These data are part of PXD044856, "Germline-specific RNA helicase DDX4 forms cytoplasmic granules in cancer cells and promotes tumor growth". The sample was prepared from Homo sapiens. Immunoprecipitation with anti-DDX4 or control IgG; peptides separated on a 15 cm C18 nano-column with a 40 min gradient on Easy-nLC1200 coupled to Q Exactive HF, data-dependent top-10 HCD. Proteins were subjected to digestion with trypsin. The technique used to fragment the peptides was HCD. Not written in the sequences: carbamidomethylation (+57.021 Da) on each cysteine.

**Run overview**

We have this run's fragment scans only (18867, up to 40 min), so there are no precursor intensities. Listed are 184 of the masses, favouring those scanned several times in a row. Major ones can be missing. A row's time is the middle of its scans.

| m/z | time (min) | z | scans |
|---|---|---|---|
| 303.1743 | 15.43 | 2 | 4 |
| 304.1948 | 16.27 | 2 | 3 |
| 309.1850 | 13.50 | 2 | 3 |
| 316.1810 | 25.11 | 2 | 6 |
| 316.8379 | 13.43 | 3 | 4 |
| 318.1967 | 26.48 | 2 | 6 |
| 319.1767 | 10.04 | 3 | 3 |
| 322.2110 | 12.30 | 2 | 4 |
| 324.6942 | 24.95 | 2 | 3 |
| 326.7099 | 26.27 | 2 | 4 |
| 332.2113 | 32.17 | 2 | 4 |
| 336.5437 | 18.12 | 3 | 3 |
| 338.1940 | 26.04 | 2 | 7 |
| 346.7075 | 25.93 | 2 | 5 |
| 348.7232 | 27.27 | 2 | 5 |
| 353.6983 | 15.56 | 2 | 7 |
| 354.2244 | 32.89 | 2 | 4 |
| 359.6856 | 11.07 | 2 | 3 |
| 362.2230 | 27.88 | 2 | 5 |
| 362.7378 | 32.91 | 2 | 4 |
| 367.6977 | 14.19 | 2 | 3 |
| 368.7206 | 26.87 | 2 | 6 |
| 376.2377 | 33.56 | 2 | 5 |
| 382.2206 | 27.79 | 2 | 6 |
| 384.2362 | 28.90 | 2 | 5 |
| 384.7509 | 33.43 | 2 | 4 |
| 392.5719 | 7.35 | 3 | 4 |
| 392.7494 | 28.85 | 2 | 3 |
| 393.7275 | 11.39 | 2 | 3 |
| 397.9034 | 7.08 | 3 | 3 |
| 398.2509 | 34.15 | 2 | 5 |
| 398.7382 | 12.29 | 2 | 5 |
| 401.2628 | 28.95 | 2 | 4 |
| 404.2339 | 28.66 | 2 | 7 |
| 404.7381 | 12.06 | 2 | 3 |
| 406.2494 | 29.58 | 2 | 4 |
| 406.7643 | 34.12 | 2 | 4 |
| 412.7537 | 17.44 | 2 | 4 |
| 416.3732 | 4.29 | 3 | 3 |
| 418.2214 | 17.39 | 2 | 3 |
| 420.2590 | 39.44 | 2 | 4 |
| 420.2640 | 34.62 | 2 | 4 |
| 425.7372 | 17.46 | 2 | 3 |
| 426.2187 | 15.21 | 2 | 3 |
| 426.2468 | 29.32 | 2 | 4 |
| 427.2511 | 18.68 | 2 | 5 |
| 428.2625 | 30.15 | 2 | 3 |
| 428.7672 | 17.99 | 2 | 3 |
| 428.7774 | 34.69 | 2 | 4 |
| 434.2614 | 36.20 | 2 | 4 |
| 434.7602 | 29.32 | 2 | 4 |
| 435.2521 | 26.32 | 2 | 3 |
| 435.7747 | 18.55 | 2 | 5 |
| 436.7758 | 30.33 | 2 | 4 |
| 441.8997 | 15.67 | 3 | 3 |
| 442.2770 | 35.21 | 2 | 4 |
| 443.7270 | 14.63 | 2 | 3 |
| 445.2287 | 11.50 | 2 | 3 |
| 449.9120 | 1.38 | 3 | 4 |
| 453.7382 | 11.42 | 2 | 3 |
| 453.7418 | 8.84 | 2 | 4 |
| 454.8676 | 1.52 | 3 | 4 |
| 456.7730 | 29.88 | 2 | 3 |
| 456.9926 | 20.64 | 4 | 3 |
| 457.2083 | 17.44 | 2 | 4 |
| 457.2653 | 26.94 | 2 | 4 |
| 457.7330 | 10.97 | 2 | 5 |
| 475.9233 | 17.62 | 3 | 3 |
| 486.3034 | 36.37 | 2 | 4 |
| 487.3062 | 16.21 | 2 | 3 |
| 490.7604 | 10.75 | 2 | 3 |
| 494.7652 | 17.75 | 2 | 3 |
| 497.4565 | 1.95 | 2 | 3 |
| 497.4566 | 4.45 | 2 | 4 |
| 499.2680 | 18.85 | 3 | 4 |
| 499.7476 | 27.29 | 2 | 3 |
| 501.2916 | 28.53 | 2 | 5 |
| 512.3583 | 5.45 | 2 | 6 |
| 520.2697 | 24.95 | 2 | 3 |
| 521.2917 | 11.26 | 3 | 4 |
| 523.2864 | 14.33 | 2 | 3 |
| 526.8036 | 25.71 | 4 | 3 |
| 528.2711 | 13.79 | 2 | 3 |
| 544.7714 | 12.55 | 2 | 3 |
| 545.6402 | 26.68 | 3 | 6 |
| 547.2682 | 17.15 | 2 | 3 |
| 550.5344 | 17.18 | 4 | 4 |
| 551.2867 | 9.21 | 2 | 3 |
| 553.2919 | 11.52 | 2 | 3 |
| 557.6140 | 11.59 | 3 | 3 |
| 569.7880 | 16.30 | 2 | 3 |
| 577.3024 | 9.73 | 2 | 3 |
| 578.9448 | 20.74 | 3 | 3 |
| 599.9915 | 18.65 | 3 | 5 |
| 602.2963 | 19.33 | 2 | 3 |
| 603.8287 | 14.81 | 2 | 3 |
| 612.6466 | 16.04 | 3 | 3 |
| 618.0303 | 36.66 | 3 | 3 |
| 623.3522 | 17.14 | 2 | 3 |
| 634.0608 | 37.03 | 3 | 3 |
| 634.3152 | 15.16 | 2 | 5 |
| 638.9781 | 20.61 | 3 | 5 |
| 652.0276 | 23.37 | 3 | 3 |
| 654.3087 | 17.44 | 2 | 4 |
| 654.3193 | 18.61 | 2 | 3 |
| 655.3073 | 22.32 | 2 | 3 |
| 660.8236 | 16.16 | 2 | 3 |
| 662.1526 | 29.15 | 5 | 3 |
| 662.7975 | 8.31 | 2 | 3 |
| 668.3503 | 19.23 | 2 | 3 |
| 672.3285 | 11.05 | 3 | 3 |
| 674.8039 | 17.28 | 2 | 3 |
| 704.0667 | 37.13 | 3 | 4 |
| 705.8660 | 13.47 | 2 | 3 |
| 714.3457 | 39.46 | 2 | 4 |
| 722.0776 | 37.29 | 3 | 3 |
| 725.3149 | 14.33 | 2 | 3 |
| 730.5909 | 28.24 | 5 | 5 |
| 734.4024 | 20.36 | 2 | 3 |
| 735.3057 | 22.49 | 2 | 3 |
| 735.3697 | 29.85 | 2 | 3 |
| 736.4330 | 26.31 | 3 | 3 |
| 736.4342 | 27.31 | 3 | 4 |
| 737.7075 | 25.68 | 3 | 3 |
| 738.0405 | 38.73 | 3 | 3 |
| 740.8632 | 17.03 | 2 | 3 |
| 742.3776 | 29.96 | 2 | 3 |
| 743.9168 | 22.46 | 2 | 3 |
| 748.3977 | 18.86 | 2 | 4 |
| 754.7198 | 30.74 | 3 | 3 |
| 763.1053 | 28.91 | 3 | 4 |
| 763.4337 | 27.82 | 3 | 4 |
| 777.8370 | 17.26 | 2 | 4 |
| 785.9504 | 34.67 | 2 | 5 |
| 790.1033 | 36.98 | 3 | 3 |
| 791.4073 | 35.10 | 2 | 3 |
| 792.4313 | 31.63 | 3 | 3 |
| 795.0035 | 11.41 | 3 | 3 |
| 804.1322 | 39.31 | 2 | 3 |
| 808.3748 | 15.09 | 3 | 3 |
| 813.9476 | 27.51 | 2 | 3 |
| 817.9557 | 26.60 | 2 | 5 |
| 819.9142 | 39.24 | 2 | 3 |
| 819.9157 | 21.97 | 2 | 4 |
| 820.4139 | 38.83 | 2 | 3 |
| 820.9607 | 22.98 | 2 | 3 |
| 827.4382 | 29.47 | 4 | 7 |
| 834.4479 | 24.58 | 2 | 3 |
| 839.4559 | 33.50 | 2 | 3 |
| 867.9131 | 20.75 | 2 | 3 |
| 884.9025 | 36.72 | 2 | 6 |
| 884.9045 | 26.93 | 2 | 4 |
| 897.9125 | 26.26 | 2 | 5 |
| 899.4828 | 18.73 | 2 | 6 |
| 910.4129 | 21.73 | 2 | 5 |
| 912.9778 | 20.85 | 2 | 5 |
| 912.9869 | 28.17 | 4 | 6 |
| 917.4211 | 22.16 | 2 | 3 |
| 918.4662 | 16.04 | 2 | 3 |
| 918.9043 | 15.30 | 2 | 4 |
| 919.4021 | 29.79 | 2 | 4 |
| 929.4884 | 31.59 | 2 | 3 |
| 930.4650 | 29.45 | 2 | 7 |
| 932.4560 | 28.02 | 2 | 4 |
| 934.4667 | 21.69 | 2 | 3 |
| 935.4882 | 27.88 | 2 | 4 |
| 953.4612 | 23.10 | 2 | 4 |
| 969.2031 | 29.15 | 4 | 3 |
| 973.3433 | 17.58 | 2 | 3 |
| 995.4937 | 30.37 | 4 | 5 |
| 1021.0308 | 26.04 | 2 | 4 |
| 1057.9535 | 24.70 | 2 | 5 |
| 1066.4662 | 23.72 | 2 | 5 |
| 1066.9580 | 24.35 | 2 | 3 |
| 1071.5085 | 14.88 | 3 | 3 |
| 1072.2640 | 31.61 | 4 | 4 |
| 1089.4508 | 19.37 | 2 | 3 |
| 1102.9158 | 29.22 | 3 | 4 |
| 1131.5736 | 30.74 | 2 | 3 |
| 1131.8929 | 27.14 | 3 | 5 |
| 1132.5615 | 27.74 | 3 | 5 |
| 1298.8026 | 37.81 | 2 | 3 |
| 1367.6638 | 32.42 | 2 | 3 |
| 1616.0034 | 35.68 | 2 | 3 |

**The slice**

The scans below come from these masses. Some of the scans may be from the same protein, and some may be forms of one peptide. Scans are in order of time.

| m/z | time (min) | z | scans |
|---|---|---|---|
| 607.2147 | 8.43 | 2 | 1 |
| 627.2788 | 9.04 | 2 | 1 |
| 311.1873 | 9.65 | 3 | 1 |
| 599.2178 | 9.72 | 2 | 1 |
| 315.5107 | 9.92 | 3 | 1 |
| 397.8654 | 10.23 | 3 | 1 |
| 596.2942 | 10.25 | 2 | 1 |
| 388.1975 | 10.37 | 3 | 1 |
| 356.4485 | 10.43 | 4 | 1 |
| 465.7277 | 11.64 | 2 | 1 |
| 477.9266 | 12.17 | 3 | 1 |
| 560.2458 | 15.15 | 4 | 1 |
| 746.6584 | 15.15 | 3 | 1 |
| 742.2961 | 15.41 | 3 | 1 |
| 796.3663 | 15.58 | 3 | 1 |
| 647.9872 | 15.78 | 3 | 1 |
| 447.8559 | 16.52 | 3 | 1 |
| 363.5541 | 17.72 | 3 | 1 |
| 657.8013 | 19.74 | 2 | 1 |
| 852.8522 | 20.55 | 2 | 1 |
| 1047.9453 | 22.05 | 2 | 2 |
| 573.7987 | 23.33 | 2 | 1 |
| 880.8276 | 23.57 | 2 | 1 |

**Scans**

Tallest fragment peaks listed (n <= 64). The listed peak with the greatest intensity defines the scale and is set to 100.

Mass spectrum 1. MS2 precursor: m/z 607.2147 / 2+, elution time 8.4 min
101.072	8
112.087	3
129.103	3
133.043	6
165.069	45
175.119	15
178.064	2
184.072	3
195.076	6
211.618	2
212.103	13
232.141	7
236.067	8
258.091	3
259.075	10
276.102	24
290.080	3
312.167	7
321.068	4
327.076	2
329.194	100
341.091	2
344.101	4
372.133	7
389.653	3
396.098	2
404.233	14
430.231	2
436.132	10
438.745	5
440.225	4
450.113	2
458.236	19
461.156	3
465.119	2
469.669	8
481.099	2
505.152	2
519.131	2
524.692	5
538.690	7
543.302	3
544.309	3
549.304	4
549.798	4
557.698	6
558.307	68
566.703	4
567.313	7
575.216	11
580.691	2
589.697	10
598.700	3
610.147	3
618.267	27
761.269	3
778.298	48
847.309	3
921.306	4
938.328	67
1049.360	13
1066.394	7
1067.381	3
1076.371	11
Interpreted peaks:
m/z 175.119: y1 +R
m/z 232.141: y2 +G
m/z 329.194: y3 +P
m/z 458.236: y4 +E
m/z 618.267: y5 +C
m/z 778.298: y6 +C
m/z 389.653: y6^2
m/z 938.328: y7 +C
m/z 469.669: y7^2
m/z 1066.394: y8 +Q
m/z 276.102: b2 +M[Oxidation]Q
m/z 436.132: b3 +C
m/z 312.167: y3-17
m/z 440.225: y4-18
m/z 761.269: y6-17
m/z 921.306: y7-17
m/z 461.156: y7-17^2
m/z 1049.360: y8-17
m/z 524.692: y8-18^2
m/z 212.103: b2-64
m/z 258.091: b2-18
m/z 259.075: b2-17
m/z 372.133: b3-64
m/z 575.216: prec-64^2
m/z 598.700: prec-17^2
m/z 290.080: CE internal
m/z 321.068: CC internal
m/z 450.113: CCE internal
m/z 481.099: CCC internal
m/z 610.147: CCCE internal
m/z 101.072: imm Q
m/z 112.087: imm R-17
m/z 133.043: imm C(cam)
Suggested sequence: M[Oxidation]QCCCEPGR [99%]
From: Fibrillin-2 (FBN2, P35556)

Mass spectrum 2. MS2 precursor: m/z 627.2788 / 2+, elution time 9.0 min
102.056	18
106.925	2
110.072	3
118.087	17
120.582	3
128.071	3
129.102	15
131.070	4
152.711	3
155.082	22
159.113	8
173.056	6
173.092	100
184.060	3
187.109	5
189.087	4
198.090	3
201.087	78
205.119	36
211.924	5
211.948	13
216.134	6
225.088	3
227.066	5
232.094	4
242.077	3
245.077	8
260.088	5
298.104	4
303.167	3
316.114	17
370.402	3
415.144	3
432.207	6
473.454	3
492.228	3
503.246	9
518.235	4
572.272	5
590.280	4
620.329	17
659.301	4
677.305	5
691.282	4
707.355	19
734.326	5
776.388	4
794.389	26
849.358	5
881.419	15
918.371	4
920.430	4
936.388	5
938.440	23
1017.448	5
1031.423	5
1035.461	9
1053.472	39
Interpreted peaks:
m/z 118.087: y1 +V
m/z 205.119: y2 +S
m/z 492.228: y5 +EGT
m/z 620.329: y6 +K
m/z 707.355: y7 +S
m/z 794.389: y8 +S
m/z 881.419: y9 +S
m/z 938.440: y10 +G
m/z 1053.472: y11 +D
m/z 201.087: b2 +AE
m/z 316.114: b3 +D
m/z 187.109: y2-18
m/z 776.388: y8-18
m/z 432.207: y9-18^2
m/z 920.430: y10-18
m/z 1035.461: y11-18
m/z 518.235: y11-18^2
m/z 298.104: b3-18
m/z 1031.423: b11-18
m/z 173.092: a2
m/z 173.056: DG internal
m/z 189.087: TS internal
m/z 216.134: SK internal
m/z 227.066: ED-18 internal
m/z 232.094: GSS internal
m/z 242.077: DGS-18 internal
m/z 245.077: ED internal
m/z 260.088: DGS internal
m/z 303.167: SSK internal
m/z 102.056: imm E
Suggested sequence: AEDGSSSKEGTSV [99%]
From: Ribosome-binding protein 1 (RRBP1, Q9P2E9)

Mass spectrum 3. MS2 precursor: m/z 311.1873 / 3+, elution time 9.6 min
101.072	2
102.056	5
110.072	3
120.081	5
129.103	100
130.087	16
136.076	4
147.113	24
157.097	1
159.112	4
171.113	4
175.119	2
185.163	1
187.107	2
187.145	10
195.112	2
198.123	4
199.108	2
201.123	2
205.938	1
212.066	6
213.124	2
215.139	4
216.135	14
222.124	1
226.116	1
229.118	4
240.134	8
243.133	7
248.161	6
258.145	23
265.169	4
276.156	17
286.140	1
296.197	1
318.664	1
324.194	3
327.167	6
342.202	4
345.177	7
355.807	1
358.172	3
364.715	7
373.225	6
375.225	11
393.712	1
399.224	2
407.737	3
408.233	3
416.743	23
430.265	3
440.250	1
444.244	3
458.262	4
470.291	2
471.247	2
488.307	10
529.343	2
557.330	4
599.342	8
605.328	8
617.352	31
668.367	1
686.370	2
Interpreted peaks:
m/z 147.113: y1 +K
m/z 276.156: y2 +E
m/z 375.225: y3 +V
m/z 488.307: y4 +L
m/z 617.352: y5 +E
m/z 373.225: y6^2 +K
m/z 416.743: y7^2 +S
m/z 187.107: b2 +VS
m/z 444.244: b4 +KE
m/z 557.330: b5 +L
m/z 129.103: y1-18
m/z 130.087: y1-17
m/z 258.145: y2-18
m/z 599.342: y5-18
m/z 364.715: y6-17^2
m/z 407.737: y7-18^2
m/z 408.233: y7-17^2
m/z 159.112: a2
m/z 198.123: SK-18 internal
m/z 201.123: VE-28 internal
m/z 215.139: EL-28 internal
m/z 216.135: SK internal
m/z 229.118: VE internal
m/z 243.133: EL internal
m/z 324.194: ELV-18 internal
m/z 327.167: SKE-18 internal
m/z 342.202: ELV internal
m/z 345.177: SKE internal
m/z 458.262: SKEL internal
m/z 471.247: ELVE internal
m/z 102.056: imm E
Suggested sequence: VSKELVEK [99%]
From: Ribosome-binding protein 1 (RRBP1, Q9P2E9)

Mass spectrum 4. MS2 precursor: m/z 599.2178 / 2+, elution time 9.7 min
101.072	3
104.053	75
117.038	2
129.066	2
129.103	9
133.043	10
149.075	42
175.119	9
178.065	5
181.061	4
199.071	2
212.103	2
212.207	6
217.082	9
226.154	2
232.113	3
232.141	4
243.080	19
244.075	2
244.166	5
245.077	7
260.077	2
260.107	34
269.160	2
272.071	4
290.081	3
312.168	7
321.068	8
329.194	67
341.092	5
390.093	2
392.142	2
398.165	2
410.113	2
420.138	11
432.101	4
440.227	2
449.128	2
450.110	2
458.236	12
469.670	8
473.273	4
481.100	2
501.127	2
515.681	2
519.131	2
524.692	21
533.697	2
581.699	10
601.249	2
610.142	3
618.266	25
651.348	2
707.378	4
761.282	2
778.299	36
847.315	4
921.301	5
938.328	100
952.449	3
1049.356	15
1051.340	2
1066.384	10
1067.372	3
Compared with scan 1, the neutral mass is about 15.99 Da lighter. Recurring here: scan 1's y2, y3, y4, y5, y6, y7, y7^2 and y8. Shifted by that mass: scan 1's b2 to 260.107, b3 to 420.138.
Interpreted peaks:
m/z 175.119: y1 +R
m/z 232.141: y2 +G
m/z 329.194: y3 +P
m/z 458.236: y4 +E
m/z 618.266: y5 +C
m/z 778.299: y6 +C
m/z 938.328: y7 +C
m/z 469.670: y7^2
m/z 1066.384: y8 +Q
m/z 533.697: y8^2
m/z 260.107: b2 +MQ
m/z 420.138: b3 +C
m/z 312.168: y3-17
m/z 440.227: y4-18
m/z 921.301: y7-17
m/z 1049.356: y8-17
m/z 524.692: y8-18^2
m/z 243.080: b2-17
m/z 232.113: a2
m/z 392.142: a3
m/z 272.071: CE-18 internal
m/z 290.081: CE internal
m/z 321.068: CC internal
m/z 432.101: CCE-18 internal
m/z 449.128: QCC internal
m/z 450.110: CCE internal
m/z 481.100: CCC internal
m/z 610.142: CCCE internal
m/z 101.072: imm Q
m/z 104.053: imm M
m/z 133.043: imm C(cam)
Suggested sequence: MQCCCEPGR [99%]
From: Fibrillin-2 (FBN2, P35556)

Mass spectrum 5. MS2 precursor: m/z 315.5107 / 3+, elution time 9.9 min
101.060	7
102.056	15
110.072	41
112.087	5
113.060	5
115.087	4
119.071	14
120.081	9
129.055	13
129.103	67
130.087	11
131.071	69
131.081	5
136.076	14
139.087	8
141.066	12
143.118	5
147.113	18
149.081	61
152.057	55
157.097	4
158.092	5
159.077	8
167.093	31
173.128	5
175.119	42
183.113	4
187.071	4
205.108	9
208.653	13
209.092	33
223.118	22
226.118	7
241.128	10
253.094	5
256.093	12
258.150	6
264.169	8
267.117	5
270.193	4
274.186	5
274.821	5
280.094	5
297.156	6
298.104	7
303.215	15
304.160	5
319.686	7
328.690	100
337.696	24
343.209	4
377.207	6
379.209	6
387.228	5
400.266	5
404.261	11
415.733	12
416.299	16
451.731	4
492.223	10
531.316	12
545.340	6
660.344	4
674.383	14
Interpreted peaks:
m/z 175.119: y1 +R
m/z 303.215: y2 +K
m/z 416.299: y3 +I
m/z 208.653: y3^2
m/z 545.340: y4 +E
m/z 674.383: y5 +E
m/z 337.696: y5^2
m/z 387.228: y6^2 +V
m/z 158.092: y1-17
m/z 264.169: y4-18^2
m/z 328.690: y5-18^2
m/z 102.056: imm E
m/z 112.087: imm R-17
Suggested sequence: NGVEEIKR [99%]
From: Rho-associated protein kinase 1 (ROCK1, Q13464)

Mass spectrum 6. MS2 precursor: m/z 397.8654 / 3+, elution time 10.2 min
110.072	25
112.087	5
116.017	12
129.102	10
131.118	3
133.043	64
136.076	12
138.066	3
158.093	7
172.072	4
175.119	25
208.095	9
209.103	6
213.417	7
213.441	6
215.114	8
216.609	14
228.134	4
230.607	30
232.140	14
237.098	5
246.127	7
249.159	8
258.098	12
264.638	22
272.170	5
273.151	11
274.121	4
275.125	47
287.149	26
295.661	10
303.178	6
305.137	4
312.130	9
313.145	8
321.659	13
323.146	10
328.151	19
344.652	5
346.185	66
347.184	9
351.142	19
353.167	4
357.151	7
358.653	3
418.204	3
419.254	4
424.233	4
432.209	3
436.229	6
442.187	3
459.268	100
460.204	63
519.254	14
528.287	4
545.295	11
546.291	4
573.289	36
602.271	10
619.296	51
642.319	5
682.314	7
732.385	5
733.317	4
Interpreted peaks:
m/z 175.119: y1 +R
m/z 232.140: y2 +G
m/z 346.185: y3 +N
m/z 459.268: y4 +L
m/z 619.296: y5 +C
m/z 732.385: y6 +L
m/z 275.125: b2 +HH
m/z 138.066: b2^2
m/z 460.204: b4 +AN
m/z 230.607: b4^2
m/z 573.289: b5 +L
m/z 287.149: b5^2
m/z 733.317: b6 +C
m/z 158.093: y1-17
m/z 215.114: y2-17
m/z 602.271: y5-17
m/z 519.254: y9-17^2
m/z 328.151: b3-18
m/z 358.653: b6-17^2
m/z 432.209: a4
m/z 545.295: a5
m/z 172.072: NG internal
m/z 209.103: HA internal
m/z 228.134: NL internal
m/z 246.127: LC-28 internal
m/z 274.121: LC internal
m/z 323.146: HAN internal
m/z 436.229: HANL internal
m/z 110.072: imm H
m/z 112.087: imm R-17
m/z 133.043: imm C(cam)
Suggested sequence: HHANLCLNGR [99%]
From: Fibrillin-2 (FBN2, P35556)

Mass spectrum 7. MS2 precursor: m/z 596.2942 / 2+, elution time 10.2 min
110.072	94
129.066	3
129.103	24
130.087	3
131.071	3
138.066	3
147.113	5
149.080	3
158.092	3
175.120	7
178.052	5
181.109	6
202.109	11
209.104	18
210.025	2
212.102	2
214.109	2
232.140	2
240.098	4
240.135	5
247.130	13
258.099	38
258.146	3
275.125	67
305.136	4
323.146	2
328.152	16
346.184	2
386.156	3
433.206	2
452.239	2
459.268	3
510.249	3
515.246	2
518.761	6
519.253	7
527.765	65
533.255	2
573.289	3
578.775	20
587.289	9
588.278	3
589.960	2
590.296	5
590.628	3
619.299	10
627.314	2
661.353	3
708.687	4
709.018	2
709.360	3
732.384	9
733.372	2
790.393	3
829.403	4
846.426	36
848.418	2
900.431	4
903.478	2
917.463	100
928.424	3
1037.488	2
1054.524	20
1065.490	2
The same neutral mass as scan 6, at another charge and at about the same time. Shared peaks include that scan's b2, b5, y1, y2, y3, y4, y5 and y6.
Interpreted peaks:
m/z 175.120: y1 +R
m/z 232.140: y2 +G
m/z 346.184: y3 +N
m/z 459.268: y4 +L
m/z 619.299: y5 +C
m/z 732.384: y6 +L
m/z 846.426: y7 +N
m/z 917.463: y8 +A
m/z 1054.524: y9 +H
m/z 527.765: y9^2
m/z 275.125: b2 +HH
m/z 573.289: b5 +ANL
m/z 158.092: y1-17
m/z 829.403: y7-17
m/z 900.431: y8-17
m/z 1037.488: y9-17
m/z 519.253: y9-17^2
m/z 328.152: b3-18
m/z 247.130: a2
m/z 587.289: prec-18^2
m/z 181.109: HA-28 internal
m/z 209.104: HA internal
m/z 323.146: HAN internal
m/z 110.072: imm H
Suggested sequence: HHANLCLNGR [99%]
From: Fibrillin-2 (FBN2, P35556)

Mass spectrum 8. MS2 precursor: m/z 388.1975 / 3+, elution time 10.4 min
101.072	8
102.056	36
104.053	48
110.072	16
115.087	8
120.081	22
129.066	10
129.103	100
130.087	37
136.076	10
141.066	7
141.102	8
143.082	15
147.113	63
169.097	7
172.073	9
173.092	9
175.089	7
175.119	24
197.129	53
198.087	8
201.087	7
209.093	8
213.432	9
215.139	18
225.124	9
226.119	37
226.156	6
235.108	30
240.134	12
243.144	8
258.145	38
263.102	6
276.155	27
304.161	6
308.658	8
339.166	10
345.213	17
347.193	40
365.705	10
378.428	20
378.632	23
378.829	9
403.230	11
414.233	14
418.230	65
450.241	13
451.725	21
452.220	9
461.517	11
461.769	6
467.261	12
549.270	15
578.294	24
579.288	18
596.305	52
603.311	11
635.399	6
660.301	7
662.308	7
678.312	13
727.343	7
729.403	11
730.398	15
Interpreted peaks:
m/z 147.113: y1 +K
m/z 276.155: y2 +E
m/z 347.193: y3 +A
m/z 418.230: y4 +A
m/z 549.270: y5 +M
m/z 678.312: y6 +E
m/z 129.103: y1-18
m/z 130.087: y1-17
m/z 258.145: y2-18
m/z 660.301: y6-18
m/z 451.725: y8-18^2
m/z 452.220: y8-17^2
m/z 225.124: b2-18
m/z 339.166: b3-18
m/z 467.261: b4-18
m/z 596.305: b5-18
m/z 727.343: b6-18
m/z 102.056: a1
m/z 215.139: a2
m/z 115.087: AA-28 internal
m/z 143.082: AA internal
m/z 173.092: AE-28 internal
m/z 201.087: AE internal
m/z 243.144: NK internal
m/z 104.053: imm M
Suggested sequence: ELNKEMAAEK [99%]
From: Ribosome-binding protein 1 (RRBP1, Q9P2E9)

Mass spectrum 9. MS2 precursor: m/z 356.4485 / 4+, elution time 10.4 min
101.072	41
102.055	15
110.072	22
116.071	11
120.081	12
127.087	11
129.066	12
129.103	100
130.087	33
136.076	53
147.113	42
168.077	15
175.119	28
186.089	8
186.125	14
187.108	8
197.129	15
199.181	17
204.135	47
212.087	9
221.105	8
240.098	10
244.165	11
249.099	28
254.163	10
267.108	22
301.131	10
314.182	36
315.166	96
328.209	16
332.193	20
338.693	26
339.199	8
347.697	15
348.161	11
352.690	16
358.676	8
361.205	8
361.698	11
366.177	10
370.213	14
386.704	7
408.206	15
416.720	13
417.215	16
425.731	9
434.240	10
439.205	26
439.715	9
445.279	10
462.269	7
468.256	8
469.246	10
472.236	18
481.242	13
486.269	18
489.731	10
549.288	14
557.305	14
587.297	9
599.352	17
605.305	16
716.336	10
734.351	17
Interpreted peaks:
m/z 147.113: y1 +K
m/z 204.135: y2 +G
m/z 332.193: y3 +Q
m/z 445.279: y4 +L
m/z 267.108: b2 +EH
m/z 366.177: b3 +V
m/z 361.698: b6^2 +KEV
m/z 425.731: b7^2 +Q
m/z 129.103: y1-18
m/z 130.087: y1-17
m/z 186.125: y2-18
m/z 187.108: y2-17
m/z 314.182: y3-18
m/z 315.166: y3-17
m/z 249.099: b2-18
m/z 348.161: b3-18
m/z 605.305: b5-18
m/z 352.690: b6-18^2
m/z 416.720: b7-18^2
m/z 417.215: b7-17^2
m/z 481.242: b8-17^2
m/z 102.055: a1
m/z 101.072: imm Q
m/z 110.072: imm H
Suggested sequence: EHVKEVQQLQGK [99%]
From: Ribosome-binding protein 1 (RRBP1, Q9P2E9)

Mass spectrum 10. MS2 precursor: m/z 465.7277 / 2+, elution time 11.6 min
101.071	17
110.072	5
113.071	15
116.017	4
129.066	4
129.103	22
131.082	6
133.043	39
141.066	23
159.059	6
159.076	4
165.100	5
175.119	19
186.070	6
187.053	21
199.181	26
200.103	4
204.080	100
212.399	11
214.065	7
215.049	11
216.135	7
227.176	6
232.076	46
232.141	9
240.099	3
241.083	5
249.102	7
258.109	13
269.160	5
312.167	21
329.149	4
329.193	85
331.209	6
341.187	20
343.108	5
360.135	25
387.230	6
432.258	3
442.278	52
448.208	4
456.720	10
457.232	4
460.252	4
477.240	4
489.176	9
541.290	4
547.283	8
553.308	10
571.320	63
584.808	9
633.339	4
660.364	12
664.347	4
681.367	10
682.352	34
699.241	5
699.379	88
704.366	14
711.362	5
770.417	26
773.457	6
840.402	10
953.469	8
Interpreted peaks:
m/z 175.119: y1 +R
m/z 232.141: y2 +G
m/z 329.193: y3 +P
m/z 442.278: y4 +L
m/z 571.320: y5 +E
m/z 699.379: y6 +Q
m/z 770.417: y7 +A
m/z 232.076: b2 +CA
m/z 360.135: b3 +Q
m/z 489.176: b4 +E
m/z 312.167: y3-17
m/z 553.308: y5-18
m/z 681.367: y6-18
m/z 682.352: y6-17
m/z 341.187: y6-18^2
m/z 214.065: b2-18
m/z 343.108: b3-17
m/z 133.043: a1
m/z 204.080: a2
m/z 456.720: prec-18^2
m/z 200.103: AQ internal
m/z 240.099: QE-18 internal
m/z 258.109: QE internal
m/z 101.071: imm Q
Suggested sequence: CAQELPGR [99%]
From: Fibrillin-2 (FBN2, P35556)

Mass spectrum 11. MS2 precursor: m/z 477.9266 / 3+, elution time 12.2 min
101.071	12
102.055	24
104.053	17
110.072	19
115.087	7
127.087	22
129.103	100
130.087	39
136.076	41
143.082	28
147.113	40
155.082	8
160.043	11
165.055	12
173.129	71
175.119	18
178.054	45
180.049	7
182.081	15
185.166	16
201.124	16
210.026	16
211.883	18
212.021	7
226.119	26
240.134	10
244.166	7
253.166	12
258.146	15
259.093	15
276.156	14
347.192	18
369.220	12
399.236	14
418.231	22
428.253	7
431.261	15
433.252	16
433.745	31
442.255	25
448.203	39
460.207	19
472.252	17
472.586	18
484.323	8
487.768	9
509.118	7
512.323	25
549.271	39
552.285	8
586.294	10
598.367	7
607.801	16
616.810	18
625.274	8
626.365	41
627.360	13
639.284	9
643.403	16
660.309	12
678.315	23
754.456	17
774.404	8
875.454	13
Relative to scan 8, the neutral mass is about 269.19 Da heavier. The peaks in common include that scan's y1, y2, y3, y4, y5 and y6.
Interpreted peaks:
m/z 147.113: y1 +K
m/z 276.156: y2 +E
m/z 347.192: y3 +A
m/z 418.231: y4 +A
m/z 549.271: y5 +M
m/z 678.315: y6 +E
m/z 399.236: b3 +LRE
m/z 512.323: b4 +L
m/z 626.365: b5 +N
m/z 754.456: b6 +K
m/z 442.255: b7^2 +E
m/z 129.103: y1-18
m/z 130.087: y1-17
m/z 258.146: y2-18
m/z 660.309: y6-18
m/z 253.166: b2-17
m/z 127.087: b2-17^2
m/z 369.220: b6-17^2
m/z 433.252: b7-18^2
m/z 433.745: b7-17^2
m/z 484.323: a4
m/z 598.367: a5
m/z 472.252: prec-17^3
m/z 102.055: imm E
m/z 104.053: imm M
m/z 472.586: prec-17^3 13C
Suggested sequence: LRELNKEMAAEK [99%]
From: Ribosome-binding protein 1 (RRBP1, Q9P2E9)

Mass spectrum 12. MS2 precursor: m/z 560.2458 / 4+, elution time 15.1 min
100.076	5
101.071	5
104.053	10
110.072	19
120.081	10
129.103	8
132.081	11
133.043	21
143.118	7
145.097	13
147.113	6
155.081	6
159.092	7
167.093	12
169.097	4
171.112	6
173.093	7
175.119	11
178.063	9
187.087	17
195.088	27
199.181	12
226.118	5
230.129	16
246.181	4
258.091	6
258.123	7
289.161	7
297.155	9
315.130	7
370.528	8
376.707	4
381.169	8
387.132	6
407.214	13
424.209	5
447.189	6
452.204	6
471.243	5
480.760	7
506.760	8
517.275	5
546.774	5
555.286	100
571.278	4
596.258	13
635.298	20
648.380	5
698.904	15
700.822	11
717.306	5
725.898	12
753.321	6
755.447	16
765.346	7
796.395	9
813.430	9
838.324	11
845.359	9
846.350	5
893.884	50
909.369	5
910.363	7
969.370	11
Interpreted peaks:
m/z 175.119: y1 +R
m/z 407.214: y6^2
m/z 471.243: y7^2 +Q
m/z 506.760: y8^2 +A
m/z 555.286: y9^2 +P
m/z 370.528: y9^3
m/z 635.298: y10^2 +C
m/z 700.822: y11^2 +M
m/z 765.346: y12^2 +E
m/z 845.359: y13^2 +C
m/z 893.884: y14^2 +P
m/z 596.258: y14^3
m/z 258.123: b2 +AW
m/z 452.204: b4 +GH
m/z 838.324: b7 +PCE
m/z 969.370: b8 +M
m/z 571.278: y4-17
m/z 796.395: y6-17
m/z 546.774: y9-17^2
m/z 230.129: a2
m/z 424.209: a4
m/z 167.093: GH-28 internal
m/z 169.097: PA internal
m/z 195.088: GH internal
m/z 226.118: QP internal
m/z 258.091: PC internal
m/z 297.155: PAQ internal
m/z 381.169: WGH internal
m/z 387.132: PCE internal
m/z 101.071: imm Q
m/z 104.053: imm M
m/z 110.072: imm H
m/z 133.043: imm C(cam)
m/z 159.092: imm W
Suggested sequence: AWGHPCEMCPAQPQPCRR [99%]
From: Fibrillin-2 (FBN2, P35556)

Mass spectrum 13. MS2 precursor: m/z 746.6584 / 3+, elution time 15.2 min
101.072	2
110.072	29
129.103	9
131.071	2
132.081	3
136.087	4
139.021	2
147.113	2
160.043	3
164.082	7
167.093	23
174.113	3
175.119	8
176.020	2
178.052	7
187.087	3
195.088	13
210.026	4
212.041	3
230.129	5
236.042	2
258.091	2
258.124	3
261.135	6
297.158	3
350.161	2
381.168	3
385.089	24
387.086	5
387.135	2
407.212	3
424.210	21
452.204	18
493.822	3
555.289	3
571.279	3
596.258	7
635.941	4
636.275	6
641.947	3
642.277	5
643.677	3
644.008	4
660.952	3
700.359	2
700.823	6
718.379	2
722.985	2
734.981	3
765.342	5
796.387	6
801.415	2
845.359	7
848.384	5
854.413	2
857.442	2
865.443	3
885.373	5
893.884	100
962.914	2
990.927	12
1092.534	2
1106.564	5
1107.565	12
Same neutral mass as scan 12, at another charge and at about the same time. Recurring here: that scan's b4, y1, y6^2, y9^2, y11^2, y12^2, y13^2 and y14^2.
Interpreted peaks:
m/z 175.119: y1 +R
m/z 407.212: y6^2
m/z 555.289: y9^2 +PAQ
m/z 700.823: y11^2 +MC
m/z 765.342: y12^2 +E
m/z 845.359: y13^2 +C
m/z 893.884: y14^2 +P
m/z 641.947: y15^3 +H
m/z 990.927: y16^2 +G
m/z 660.952: y16^3
m/z 258.124: b2 +AW
m/z 452.204: b4 +GH
m/z 571.279: y4-17
m/z 796.387: y6-17
m/z 1092.534: y9-17
m/z 885.373: y14-17^2
m/z 230.129: a2
m/z 424.210: a4
m/z 167.093: GH-28 internal
m/z 195.088: GH internal
m/z 258.091: PC internal
m/z 297.158: PAQ internal
m/z 381.168: WGH internal
m/z 387.135: PCE internal
m/z 101.072: imm Q
m/z 110.072: imm H
m/z 642.277: y15^3 13C
Suggested sequence: AWGHPCEMCPAQPQPCRR [90%]
From: Fibrillin-2 (FBN2, P35556)

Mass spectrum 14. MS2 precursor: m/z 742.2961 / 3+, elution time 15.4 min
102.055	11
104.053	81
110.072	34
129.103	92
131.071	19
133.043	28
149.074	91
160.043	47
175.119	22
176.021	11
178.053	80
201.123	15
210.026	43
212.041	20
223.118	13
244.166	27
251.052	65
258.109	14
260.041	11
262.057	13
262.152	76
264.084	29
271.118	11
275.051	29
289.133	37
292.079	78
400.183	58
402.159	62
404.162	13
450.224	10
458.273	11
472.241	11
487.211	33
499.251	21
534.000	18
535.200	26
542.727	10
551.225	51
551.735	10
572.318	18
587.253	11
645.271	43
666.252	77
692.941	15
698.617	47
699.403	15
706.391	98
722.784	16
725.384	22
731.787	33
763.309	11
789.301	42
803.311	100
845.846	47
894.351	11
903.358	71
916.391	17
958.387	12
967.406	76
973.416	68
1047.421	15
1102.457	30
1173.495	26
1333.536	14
Interpreted peaks:
m/z 175.119: y1 +R
m/z 262.152: y2 +S
m/z 551.225: y4 +CE
m/z 666.252: y5 +D
m/z 803.311: y6 +H
m/z 402.159: y6^2
m/z 916.391: y7 +L
m/z 973.416: y8 +G
m/z 487.211: y8^2
m/z 1102.457: y9 +E
m/z 551.735: y9^2
m/z 1173.495: y10 +A
m/z 587.253: y10^2
m/z 1333.536: y11 +C
m/z 731.787: y12^2 +E
m/z 789.301: y13^2 +D
m/z 845.846: y14^2 +L
m/z 903.358: y15^2 +D
m/z 967.406: y16^2 +K
m/z 645.271: y16^3
m/z 1047.421: y17^2 +C
m/z 698.617: y17^3
m/z 292.079: b2 +MC
m/z 535.200: b4 +KD
m/z 763.309: b6 +LD
m/z 542.727: y9-18^2
m/z 722.784: y12-18^2
m/z 894.351: y15-18^2
m/z 264.084: a2
m/z 258.109: AEG internal
m/z 289.133: CK internal
m/z 404.162: CKD internal
m/z 472.241: KDLD internal
m/z 102.055: imm E
m/z 104.053: imm M
m/z 110.072: imm H
m/z 133.043: imm C(cam)
Suggested sequence: MCKDLDECAEGLHDCESR [99%]
From: Fibrillin-2 (FBN2, P35556)

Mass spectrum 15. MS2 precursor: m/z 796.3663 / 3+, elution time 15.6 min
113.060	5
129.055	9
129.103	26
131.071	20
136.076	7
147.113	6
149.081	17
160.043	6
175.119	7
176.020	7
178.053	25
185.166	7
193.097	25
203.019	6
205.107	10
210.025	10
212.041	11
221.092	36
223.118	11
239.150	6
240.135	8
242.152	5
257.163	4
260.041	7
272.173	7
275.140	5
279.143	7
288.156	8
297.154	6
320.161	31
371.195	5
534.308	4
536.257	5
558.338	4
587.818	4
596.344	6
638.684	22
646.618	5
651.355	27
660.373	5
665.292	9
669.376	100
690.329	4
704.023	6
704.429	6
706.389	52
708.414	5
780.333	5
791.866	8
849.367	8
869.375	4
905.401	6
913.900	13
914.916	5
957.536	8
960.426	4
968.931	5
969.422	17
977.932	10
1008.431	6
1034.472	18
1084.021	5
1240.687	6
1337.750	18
Interpreted peaks:
m/z 147.113: y1 +K
m/z 536.257: y4 +CQT
m/z 665.292: y5 +E
m/z 1008.431: y8 +DLD
m/z 791.866: y13^2
m/z 913.900: y15^2 +ED
m/z 977.932: y16^2 +Q
m/z 1034.472: y17^2 +L
m/z 221.092: b2 +GY
m/z 320.161: b3 +V
m/z 690.329: b12^2
m/z 129.103: y1-18
m/z 968.931: y16-18^2
m/z 969.422: y16-17^2
m/z 193.097: a2
m/z 371.195: LQE internal
m/z 136.076: imm Y
Suggested sequence: GYVLQEDGKTCKDLDECQTK [99%]
From: Fibrillin-2 (FBN2, P35556)

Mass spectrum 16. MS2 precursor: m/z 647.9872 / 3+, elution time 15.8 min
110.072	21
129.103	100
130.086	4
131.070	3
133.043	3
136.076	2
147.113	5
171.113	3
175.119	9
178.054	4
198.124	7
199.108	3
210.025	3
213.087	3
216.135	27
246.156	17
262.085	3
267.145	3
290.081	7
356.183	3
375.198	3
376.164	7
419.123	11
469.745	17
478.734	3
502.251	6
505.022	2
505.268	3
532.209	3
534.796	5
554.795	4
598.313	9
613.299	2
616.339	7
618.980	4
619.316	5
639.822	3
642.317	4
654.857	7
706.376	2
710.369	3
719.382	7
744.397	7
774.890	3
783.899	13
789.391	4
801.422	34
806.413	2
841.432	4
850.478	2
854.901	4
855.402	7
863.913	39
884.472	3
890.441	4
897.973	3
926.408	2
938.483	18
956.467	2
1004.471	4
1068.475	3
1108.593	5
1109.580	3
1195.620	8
Interpreted peaks:
m/z 175.119: y1 +R
m/z 246.156: y2 +A
m/z 375.198: y3 +E
m/z 616.339: y5 +LQ
m/z 744.397: y6 +Q
m/z 801.422: y7 +G
m/z 938.483: y8 +H
m/z 469.745: y8^2
m/z 1108.593: y10 +GL
m/z 554.795: y10^2
m/z 1195.620: y11 +S
m/z 598.313: y11^2
m/z 654.857: y12^2 +L
m/z 719.382: y13^2 +E
m/z 783.899: y14^2 +E
m/z 863.913: y15^2 +C
m/z 618.980: y16^3 +K
m/z 216.135: b2 +SK
m/z 376.164: b3 +C
m/z 1004.471: b9
m/z 710.369: y13-18^2
m/z 774.890: y14-18^2
m/z 854.901: y15-18^2
m/z 855.402: y15-17^2
m/z 198.124: b2-18
m/z 199.108: b2-17
m/z 642.317: prec-17^3
m/z 171.113: GL internal
m/z 262.085: CE-28 internal
m/z 290.081: CE internal
m/z 419.123: CEE internal
m/z 532.209: CEEL internal
m/z 110.072: imm H
m/z 133.043: imm C(cam)
m/z 619.316: y16^3 13C
Suggested sequence: SKCEELSGLHGQLQEAR [99%]
From: Ribosome-binding protein 1 (RRBP1, Q9P2E9)

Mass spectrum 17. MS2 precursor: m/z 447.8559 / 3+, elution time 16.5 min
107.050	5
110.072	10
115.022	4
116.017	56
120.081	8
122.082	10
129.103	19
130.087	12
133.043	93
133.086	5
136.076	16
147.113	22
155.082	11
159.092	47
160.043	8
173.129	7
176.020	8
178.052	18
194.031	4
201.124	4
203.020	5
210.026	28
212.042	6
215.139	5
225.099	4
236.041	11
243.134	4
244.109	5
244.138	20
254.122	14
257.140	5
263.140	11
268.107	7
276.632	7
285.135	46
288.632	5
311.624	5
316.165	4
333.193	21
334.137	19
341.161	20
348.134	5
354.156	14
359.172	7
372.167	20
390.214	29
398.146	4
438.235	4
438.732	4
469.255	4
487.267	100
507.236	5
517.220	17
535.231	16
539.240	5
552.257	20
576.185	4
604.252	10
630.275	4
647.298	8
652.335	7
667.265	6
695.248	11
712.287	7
Interpreted peaks:
m/z 147.113: y1 +K
m/z 333.193: y2 +W
m/z 390.214: y3 +G
m/z 487.267: y4 +P
m/z 244.138: y4^2
m/z 647.298: y5 +C
m/z 285.135: b2 +FH
m/z 372.167: b3 +S
m/z 535.231: b4 +Y
m/z 348.134: b5^2 +C
m/z 129.103: y1-18
m/z 130.087: y1-17
m/z 316.165: y2-17
m/z 469.255: y4-18
m/z 630.275: y5-17
m/z 354.156: b3-18
m/z 517.220: b4-18
m/z 257.140: a2
m/z 507.236: a4
m/z 155.082: PG internal
m/z 225.099: HS internal
m/z 244.109: GW internal
m/z 341.161: PGW internal
m/z 110.072: imm H
m/z 120.081: imm F
m/z 133.043: imm C(cam)
m/z 136.076: imm Y
m/z 159.092: imm W
Suggested sequence: FHSYCCPGWK [99%]
From: Fibrillin-2 (FBN2, P35556)

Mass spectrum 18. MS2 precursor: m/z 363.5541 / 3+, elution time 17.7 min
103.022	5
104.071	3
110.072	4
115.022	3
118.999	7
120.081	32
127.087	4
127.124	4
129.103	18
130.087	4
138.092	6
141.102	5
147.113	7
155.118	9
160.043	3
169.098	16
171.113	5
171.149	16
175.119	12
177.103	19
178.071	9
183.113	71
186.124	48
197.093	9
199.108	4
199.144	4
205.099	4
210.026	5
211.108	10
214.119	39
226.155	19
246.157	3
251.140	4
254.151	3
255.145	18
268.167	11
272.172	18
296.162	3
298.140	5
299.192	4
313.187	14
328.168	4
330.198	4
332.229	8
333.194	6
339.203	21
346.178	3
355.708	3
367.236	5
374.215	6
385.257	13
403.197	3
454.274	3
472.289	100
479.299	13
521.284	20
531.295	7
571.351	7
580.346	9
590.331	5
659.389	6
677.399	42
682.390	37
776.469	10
Interpreted peaks:
m/z 147.113: y1 +K
m/z 332.229: y3 +GK
m/z 479.299: y4 +F
m/z 580.346: y5 +T
m/z 677.399: y6 +P
m/z 339.203: y6^2
m/z 776.469: y7 +V
m/z 214.119: b2 +VN
m/z 313.187: b3 +V
m/z 129.103: y1-18
m/z 130.087: y1-17
m/z 659.389: y6-18
m/z 330.198: y6-18^2
m/z 197.093: b2-17
m/z 296.162: b3-17
m/z 186.124: a2
m/z 328.168: PTF-18 internal
m/z 333.194: FGK internal
m/z 346.178: PTF internal
m/z 403.197: PTFG internal
m/z 531.295: PTFGK internal
m/z 120.081: imm F
Suggested sequence: VNVVPTFGKK [99%]
From: Ubiquitin-like FUBI-ribosomal protein eS30 fusion protein (FAU, P62861)

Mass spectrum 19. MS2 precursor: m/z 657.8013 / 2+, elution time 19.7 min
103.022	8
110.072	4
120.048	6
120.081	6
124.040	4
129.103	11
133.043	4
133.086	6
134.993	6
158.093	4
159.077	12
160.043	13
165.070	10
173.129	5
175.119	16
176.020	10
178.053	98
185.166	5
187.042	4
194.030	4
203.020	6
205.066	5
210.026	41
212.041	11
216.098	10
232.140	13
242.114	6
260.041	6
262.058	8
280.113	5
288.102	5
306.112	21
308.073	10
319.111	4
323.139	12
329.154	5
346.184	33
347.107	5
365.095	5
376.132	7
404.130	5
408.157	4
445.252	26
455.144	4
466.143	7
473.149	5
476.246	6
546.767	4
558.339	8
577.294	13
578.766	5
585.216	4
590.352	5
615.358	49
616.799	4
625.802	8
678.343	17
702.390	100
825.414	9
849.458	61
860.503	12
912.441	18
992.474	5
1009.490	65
Interpreted peaks:
m/z 175.119: y1 +R
m/z 232.140: y2 +G
m/z 346.184: y3 +N
m/z 445.252: y4 +V
m/z 558.339: y5 +L
m/z 615.358: y6 +G
m/z 702.390: y7 +S
m/z 849.458: y8 +F
m/z 1009.490: y9 +C
m/z 578.766: y10^2 +M[Oxidation]
m/z 159.077: b2 +TG
m/z 306.112: b3 +M[Oxidation]
m/z 466.143: b4 +C
m/z 158.093: y1-17
m/z 329.154: y3-17
m/z 546.767: y10-64^2
m/z 242.114: b3-64
m/z 288.102: b3-18
m/z 625.802: prec-64^2
m/z 205.066: GM[Oxidation] internal
m/z 308.073: M[Oxidation]C internal
m/z 365.095: GM[Oxidation]C internal
m/z 455.144: M[Oxidation]CF internal
m/z 120.081: imm F
m/z 133.043: imm C(cam)
Suggested sequence: TGM[Oxidation]CFSGLVNGR [99%]
From: Fibrillin-2 (FBN2, P35556)

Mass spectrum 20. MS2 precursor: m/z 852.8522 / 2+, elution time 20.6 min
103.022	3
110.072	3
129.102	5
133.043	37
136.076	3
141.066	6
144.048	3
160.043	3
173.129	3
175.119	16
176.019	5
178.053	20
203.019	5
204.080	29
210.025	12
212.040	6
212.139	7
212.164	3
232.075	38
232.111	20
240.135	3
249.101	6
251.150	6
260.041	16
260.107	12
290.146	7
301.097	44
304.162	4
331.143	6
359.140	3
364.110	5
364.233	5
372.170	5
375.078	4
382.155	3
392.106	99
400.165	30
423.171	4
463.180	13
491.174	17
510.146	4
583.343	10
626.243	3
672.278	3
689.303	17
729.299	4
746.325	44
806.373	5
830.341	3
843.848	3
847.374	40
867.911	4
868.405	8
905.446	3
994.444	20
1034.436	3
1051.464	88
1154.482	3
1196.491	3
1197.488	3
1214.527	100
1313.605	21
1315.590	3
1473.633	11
Interpreted peaks:
m/z 175.119: y1 +R
m/z 304.162: y2 +E
m/z 689.303: y5 +PQC
m/z 746.325: y6 +G
m/z 847.374: y7 +T
m/z 994.444: y8 +F
m/z 1051.464: y9 +G
m/z 1214.527: y10 +Y
m/z 1313.605: y11 +V
m/z 1473.633: y12 +C
m/z 232.075: b2 +CA
m/z 392.106: b3 +C
m/z 491.174: b4 +V
m/z 672.278: y5-17
m/z 729.299: y6-17
m/z 830.341: y7-17
m/z 1034.436: y9-17
m/z 133.043: a1
m/z 204.080: a2
m/z 364.110: a3
m/z 463.180: a4
m/z 843.848: prec-18^2
m/z 232.111: CV-28 internal
m/z 260.107: CV internal
m/z 331.143: ACV internal
m/z 423.171: CVY internal
m/z 136.076: imm Y
Suggested sequence: CACVYGFTGPQCER [99%]
From: Fibrillin-2 (FBN2, P35556)

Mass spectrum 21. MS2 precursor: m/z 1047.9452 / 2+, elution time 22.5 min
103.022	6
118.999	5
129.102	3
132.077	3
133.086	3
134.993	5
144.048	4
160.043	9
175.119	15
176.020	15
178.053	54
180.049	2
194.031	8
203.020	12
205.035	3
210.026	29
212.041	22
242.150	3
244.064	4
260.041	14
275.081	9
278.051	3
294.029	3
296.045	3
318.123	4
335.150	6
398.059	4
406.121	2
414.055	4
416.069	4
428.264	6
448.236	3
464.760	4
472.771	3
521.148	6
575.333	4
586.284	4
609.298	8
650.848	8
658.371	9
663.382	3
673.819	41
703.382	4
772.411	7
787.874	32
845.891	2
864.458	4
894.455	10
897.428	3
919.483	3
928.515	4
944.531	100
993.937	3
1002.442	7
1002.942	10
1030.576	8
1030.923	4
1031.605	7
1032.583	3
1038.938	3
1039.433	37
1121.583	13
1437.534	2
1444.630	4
Interpreted peaks:
m/z 175.119: y1 +R
m/z 335.150: y2 +C
m/z 448.236: y3 +L
m/z 658.371: y5 +PL
m/z 772.411: y6 +N
m/z 928.515: y7 +R
m/z 609.298: y9^2 +CE
m/z 673.819: y10^2 +E
m/z 787.874: y12^2 +ID
m/z 275.081: b2 +NC
m/z 406.121: b3 +M
m/z 521.148: b4 +D
m/z 318.123: y2-17
m/z 1444.630: y11-17
m/z 1038.938: prec-18^2
m/z 1039.433: prec-17^2
Suggested sequence: NCMDIDECERNPLLCR [99%]
From: Fibrillin-2 (FBN2, P35556)

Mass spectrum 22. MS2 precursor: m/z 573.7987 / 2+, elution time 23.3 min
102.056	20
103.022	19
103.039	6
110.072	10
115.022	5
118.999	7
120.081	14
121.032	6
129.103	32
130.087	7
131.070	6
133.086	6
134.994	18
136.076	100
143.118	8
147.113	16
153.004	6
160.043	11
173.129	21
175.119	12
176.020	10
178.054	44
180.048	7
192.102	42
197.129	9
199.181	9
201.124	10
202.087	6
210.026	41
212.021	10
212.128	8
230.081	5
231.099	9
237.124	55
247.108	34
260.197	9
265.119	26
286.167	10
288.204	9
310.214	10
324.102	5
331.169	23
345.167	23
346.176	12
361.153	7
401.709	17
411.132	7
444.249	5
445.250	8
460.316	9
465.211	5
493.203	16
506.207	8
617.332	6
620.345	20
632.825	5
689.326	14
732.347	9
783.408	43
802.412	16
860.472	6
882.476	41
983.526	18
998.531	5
Interpreted peaks:
m/z 147.113: y1 +K
m/z 260.197: y2 +I
m/z 460.316: y4 +SL
m/z 620.345: y5 +C
m/z 783.408: y6 +Y
m/z 882.476: y7 +V
m/z 983.526: y8 +T
m/z 265.119: b2 +YT
m/z 129.103: y1-18
m/z 130.087: y1-17
m/z 247.108: b2-18
m/z 346.176: b3-18
m/z 237.124: a2
m/z 361.153: CSL internal
m/z 411.132: YCS internal
m/z 136.076: imm Y
Suggested sequence: YTVYCSLIK [99%]
From: Eukaryotic translation initiation factor 3 subunit M (EIF3M, Q7L2H7)

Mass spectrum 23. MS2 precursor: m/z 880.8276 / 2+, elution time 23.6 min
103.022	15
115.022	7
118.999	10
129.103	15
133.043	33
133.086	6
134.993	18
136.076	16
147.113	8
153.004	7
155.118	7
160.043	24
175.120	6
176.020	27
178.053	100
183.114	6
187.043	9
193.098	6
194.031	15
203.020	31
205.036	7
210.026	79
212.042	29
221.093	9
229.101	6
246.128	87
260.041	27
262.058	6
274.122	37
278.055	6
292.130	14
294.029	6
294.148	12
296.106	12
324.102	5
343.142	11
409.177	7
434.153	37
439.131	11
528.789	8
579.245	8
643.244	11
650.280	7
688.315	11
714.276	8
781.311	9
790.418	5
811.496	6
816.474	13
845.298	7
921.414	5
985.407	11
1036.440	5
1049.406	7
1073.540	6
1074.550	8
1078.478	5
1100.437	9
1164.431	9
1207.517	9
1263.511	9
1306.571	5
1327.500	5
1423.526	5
Interpreted peaks:
m/z 147.113: y1 +K
m/z 294.148: y2 +M[Oxidation]
m/z 409.177: y3 +D
m/z 643.244: y5 +SM[Oxidation]
m/z 714.276: y6 +A
m/z 1049.406: y9 +GFM
m/z 1164.431: y10 +D
m/z 1327.500: y11 +Y
m/z 274.122: b2 +CL
m/z 434.153: b3 +C
m/z 129.103: y1-18
m/z 579.245: y5-64
m/z 650.280: y6-64
m/z 985.407: y9-64
m/z 1100.437: y10-64
m/z 1423.526: y12-64
m/z 133.043: a1
m/z 246.128: a2
m/z 439.131: CYD internal
m/z 136.076: imm Y
Suggested sequence: CLCYDGFMASM[Oxidation]DM[Oxidation]K [98%]
From: Fibrillin-2 (FBN2, P35556)

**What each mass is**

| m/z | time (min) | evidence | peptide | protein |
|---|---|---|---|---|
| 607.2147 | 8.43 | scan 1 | M[Oxidation]QCCCEPGR | FBN2 |
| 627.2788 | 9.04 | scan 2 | AEDGSSSKEGTSV | RRBP1 |
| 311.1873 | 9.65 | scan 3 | VSKELVEK | RRBP1 |
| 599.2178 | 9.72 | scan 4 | MQCCCEPGR | FBN2 |
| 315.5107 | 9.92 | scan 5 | NGVEEIKR | ROCK1 |
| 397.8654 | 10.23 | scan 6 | HHANLCLNGR | FBN2 |
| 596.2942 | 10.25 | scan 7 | HHANLCLNGR | FBN2 |
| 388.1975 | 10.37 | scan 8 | ELNKEMAAEK | RRBP1 |
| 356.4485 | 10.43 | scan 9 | EHVKEVQQLQGK | RRBP1 |
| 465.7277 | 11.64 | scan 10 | CAQELPGR | FBN2 |
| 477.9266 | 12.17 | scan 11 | LRELNKEMAAEK | RRBP1 |
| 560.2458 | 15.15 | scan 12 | AWGHPCEMCPAQPQPCRR | FBN2 |
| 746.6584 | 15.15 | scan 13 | AWGHPCEMCPAQPQPCRR | FBN2 |
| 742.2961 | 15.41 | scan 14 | MCKDLDECAEGLHDCESR | FBN2 |
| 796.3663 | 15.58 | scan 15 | GYVLQEDGKTCKDLDECQTK | FBN2 |
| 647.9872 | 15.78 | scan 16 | SKCEELSGLHGQLQEAR | RRBP1 |
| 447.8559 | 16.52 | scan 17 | FHSYCCPGWK | FBN2 |
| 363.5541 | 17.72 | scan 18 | VNVVPTFGKK | FAU |
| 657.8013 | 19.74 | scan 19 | TGM[Oxidation]CFSGLVNGR | FBN2 |
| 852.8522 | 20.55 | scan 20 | CACVYGFTGPQCER | FBN2 |
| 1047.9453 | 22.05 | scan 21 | NCMDIDECERNPLLCR | FBN2 |
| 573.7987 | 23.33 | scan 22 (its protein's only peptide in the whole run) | YTVYCSLIK | EIF3M (rests on one peptide) |
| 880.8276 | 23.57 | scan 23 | CLCYDGFMASM[Oxidation]DM[Oxidation]K | FBN2 |

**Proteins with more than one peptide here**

- Scans 1, 4, 6, 7, 10, 12, 13, 14, 15, 17, 19, 20, 21 and 23: 11 peptides of Fibrillin-2 (FBN2, P35556). These scans cover residues 93-102, 196-209, 246-263, 363-382, 386-394, 500-509, 1155-1170, 1308-1321, 2291-2308 and 2520-2539 of its 2912 residues.
- Scans 2, 3, 8, 9, 11 and 16: 6 peptides of Ribosome-binding protein 1 (RRBP1, Q9P2E9). These scans cover residues 723-734, 768-779, 834-841, 931-947 and 1398-1410 of its 1410 residues.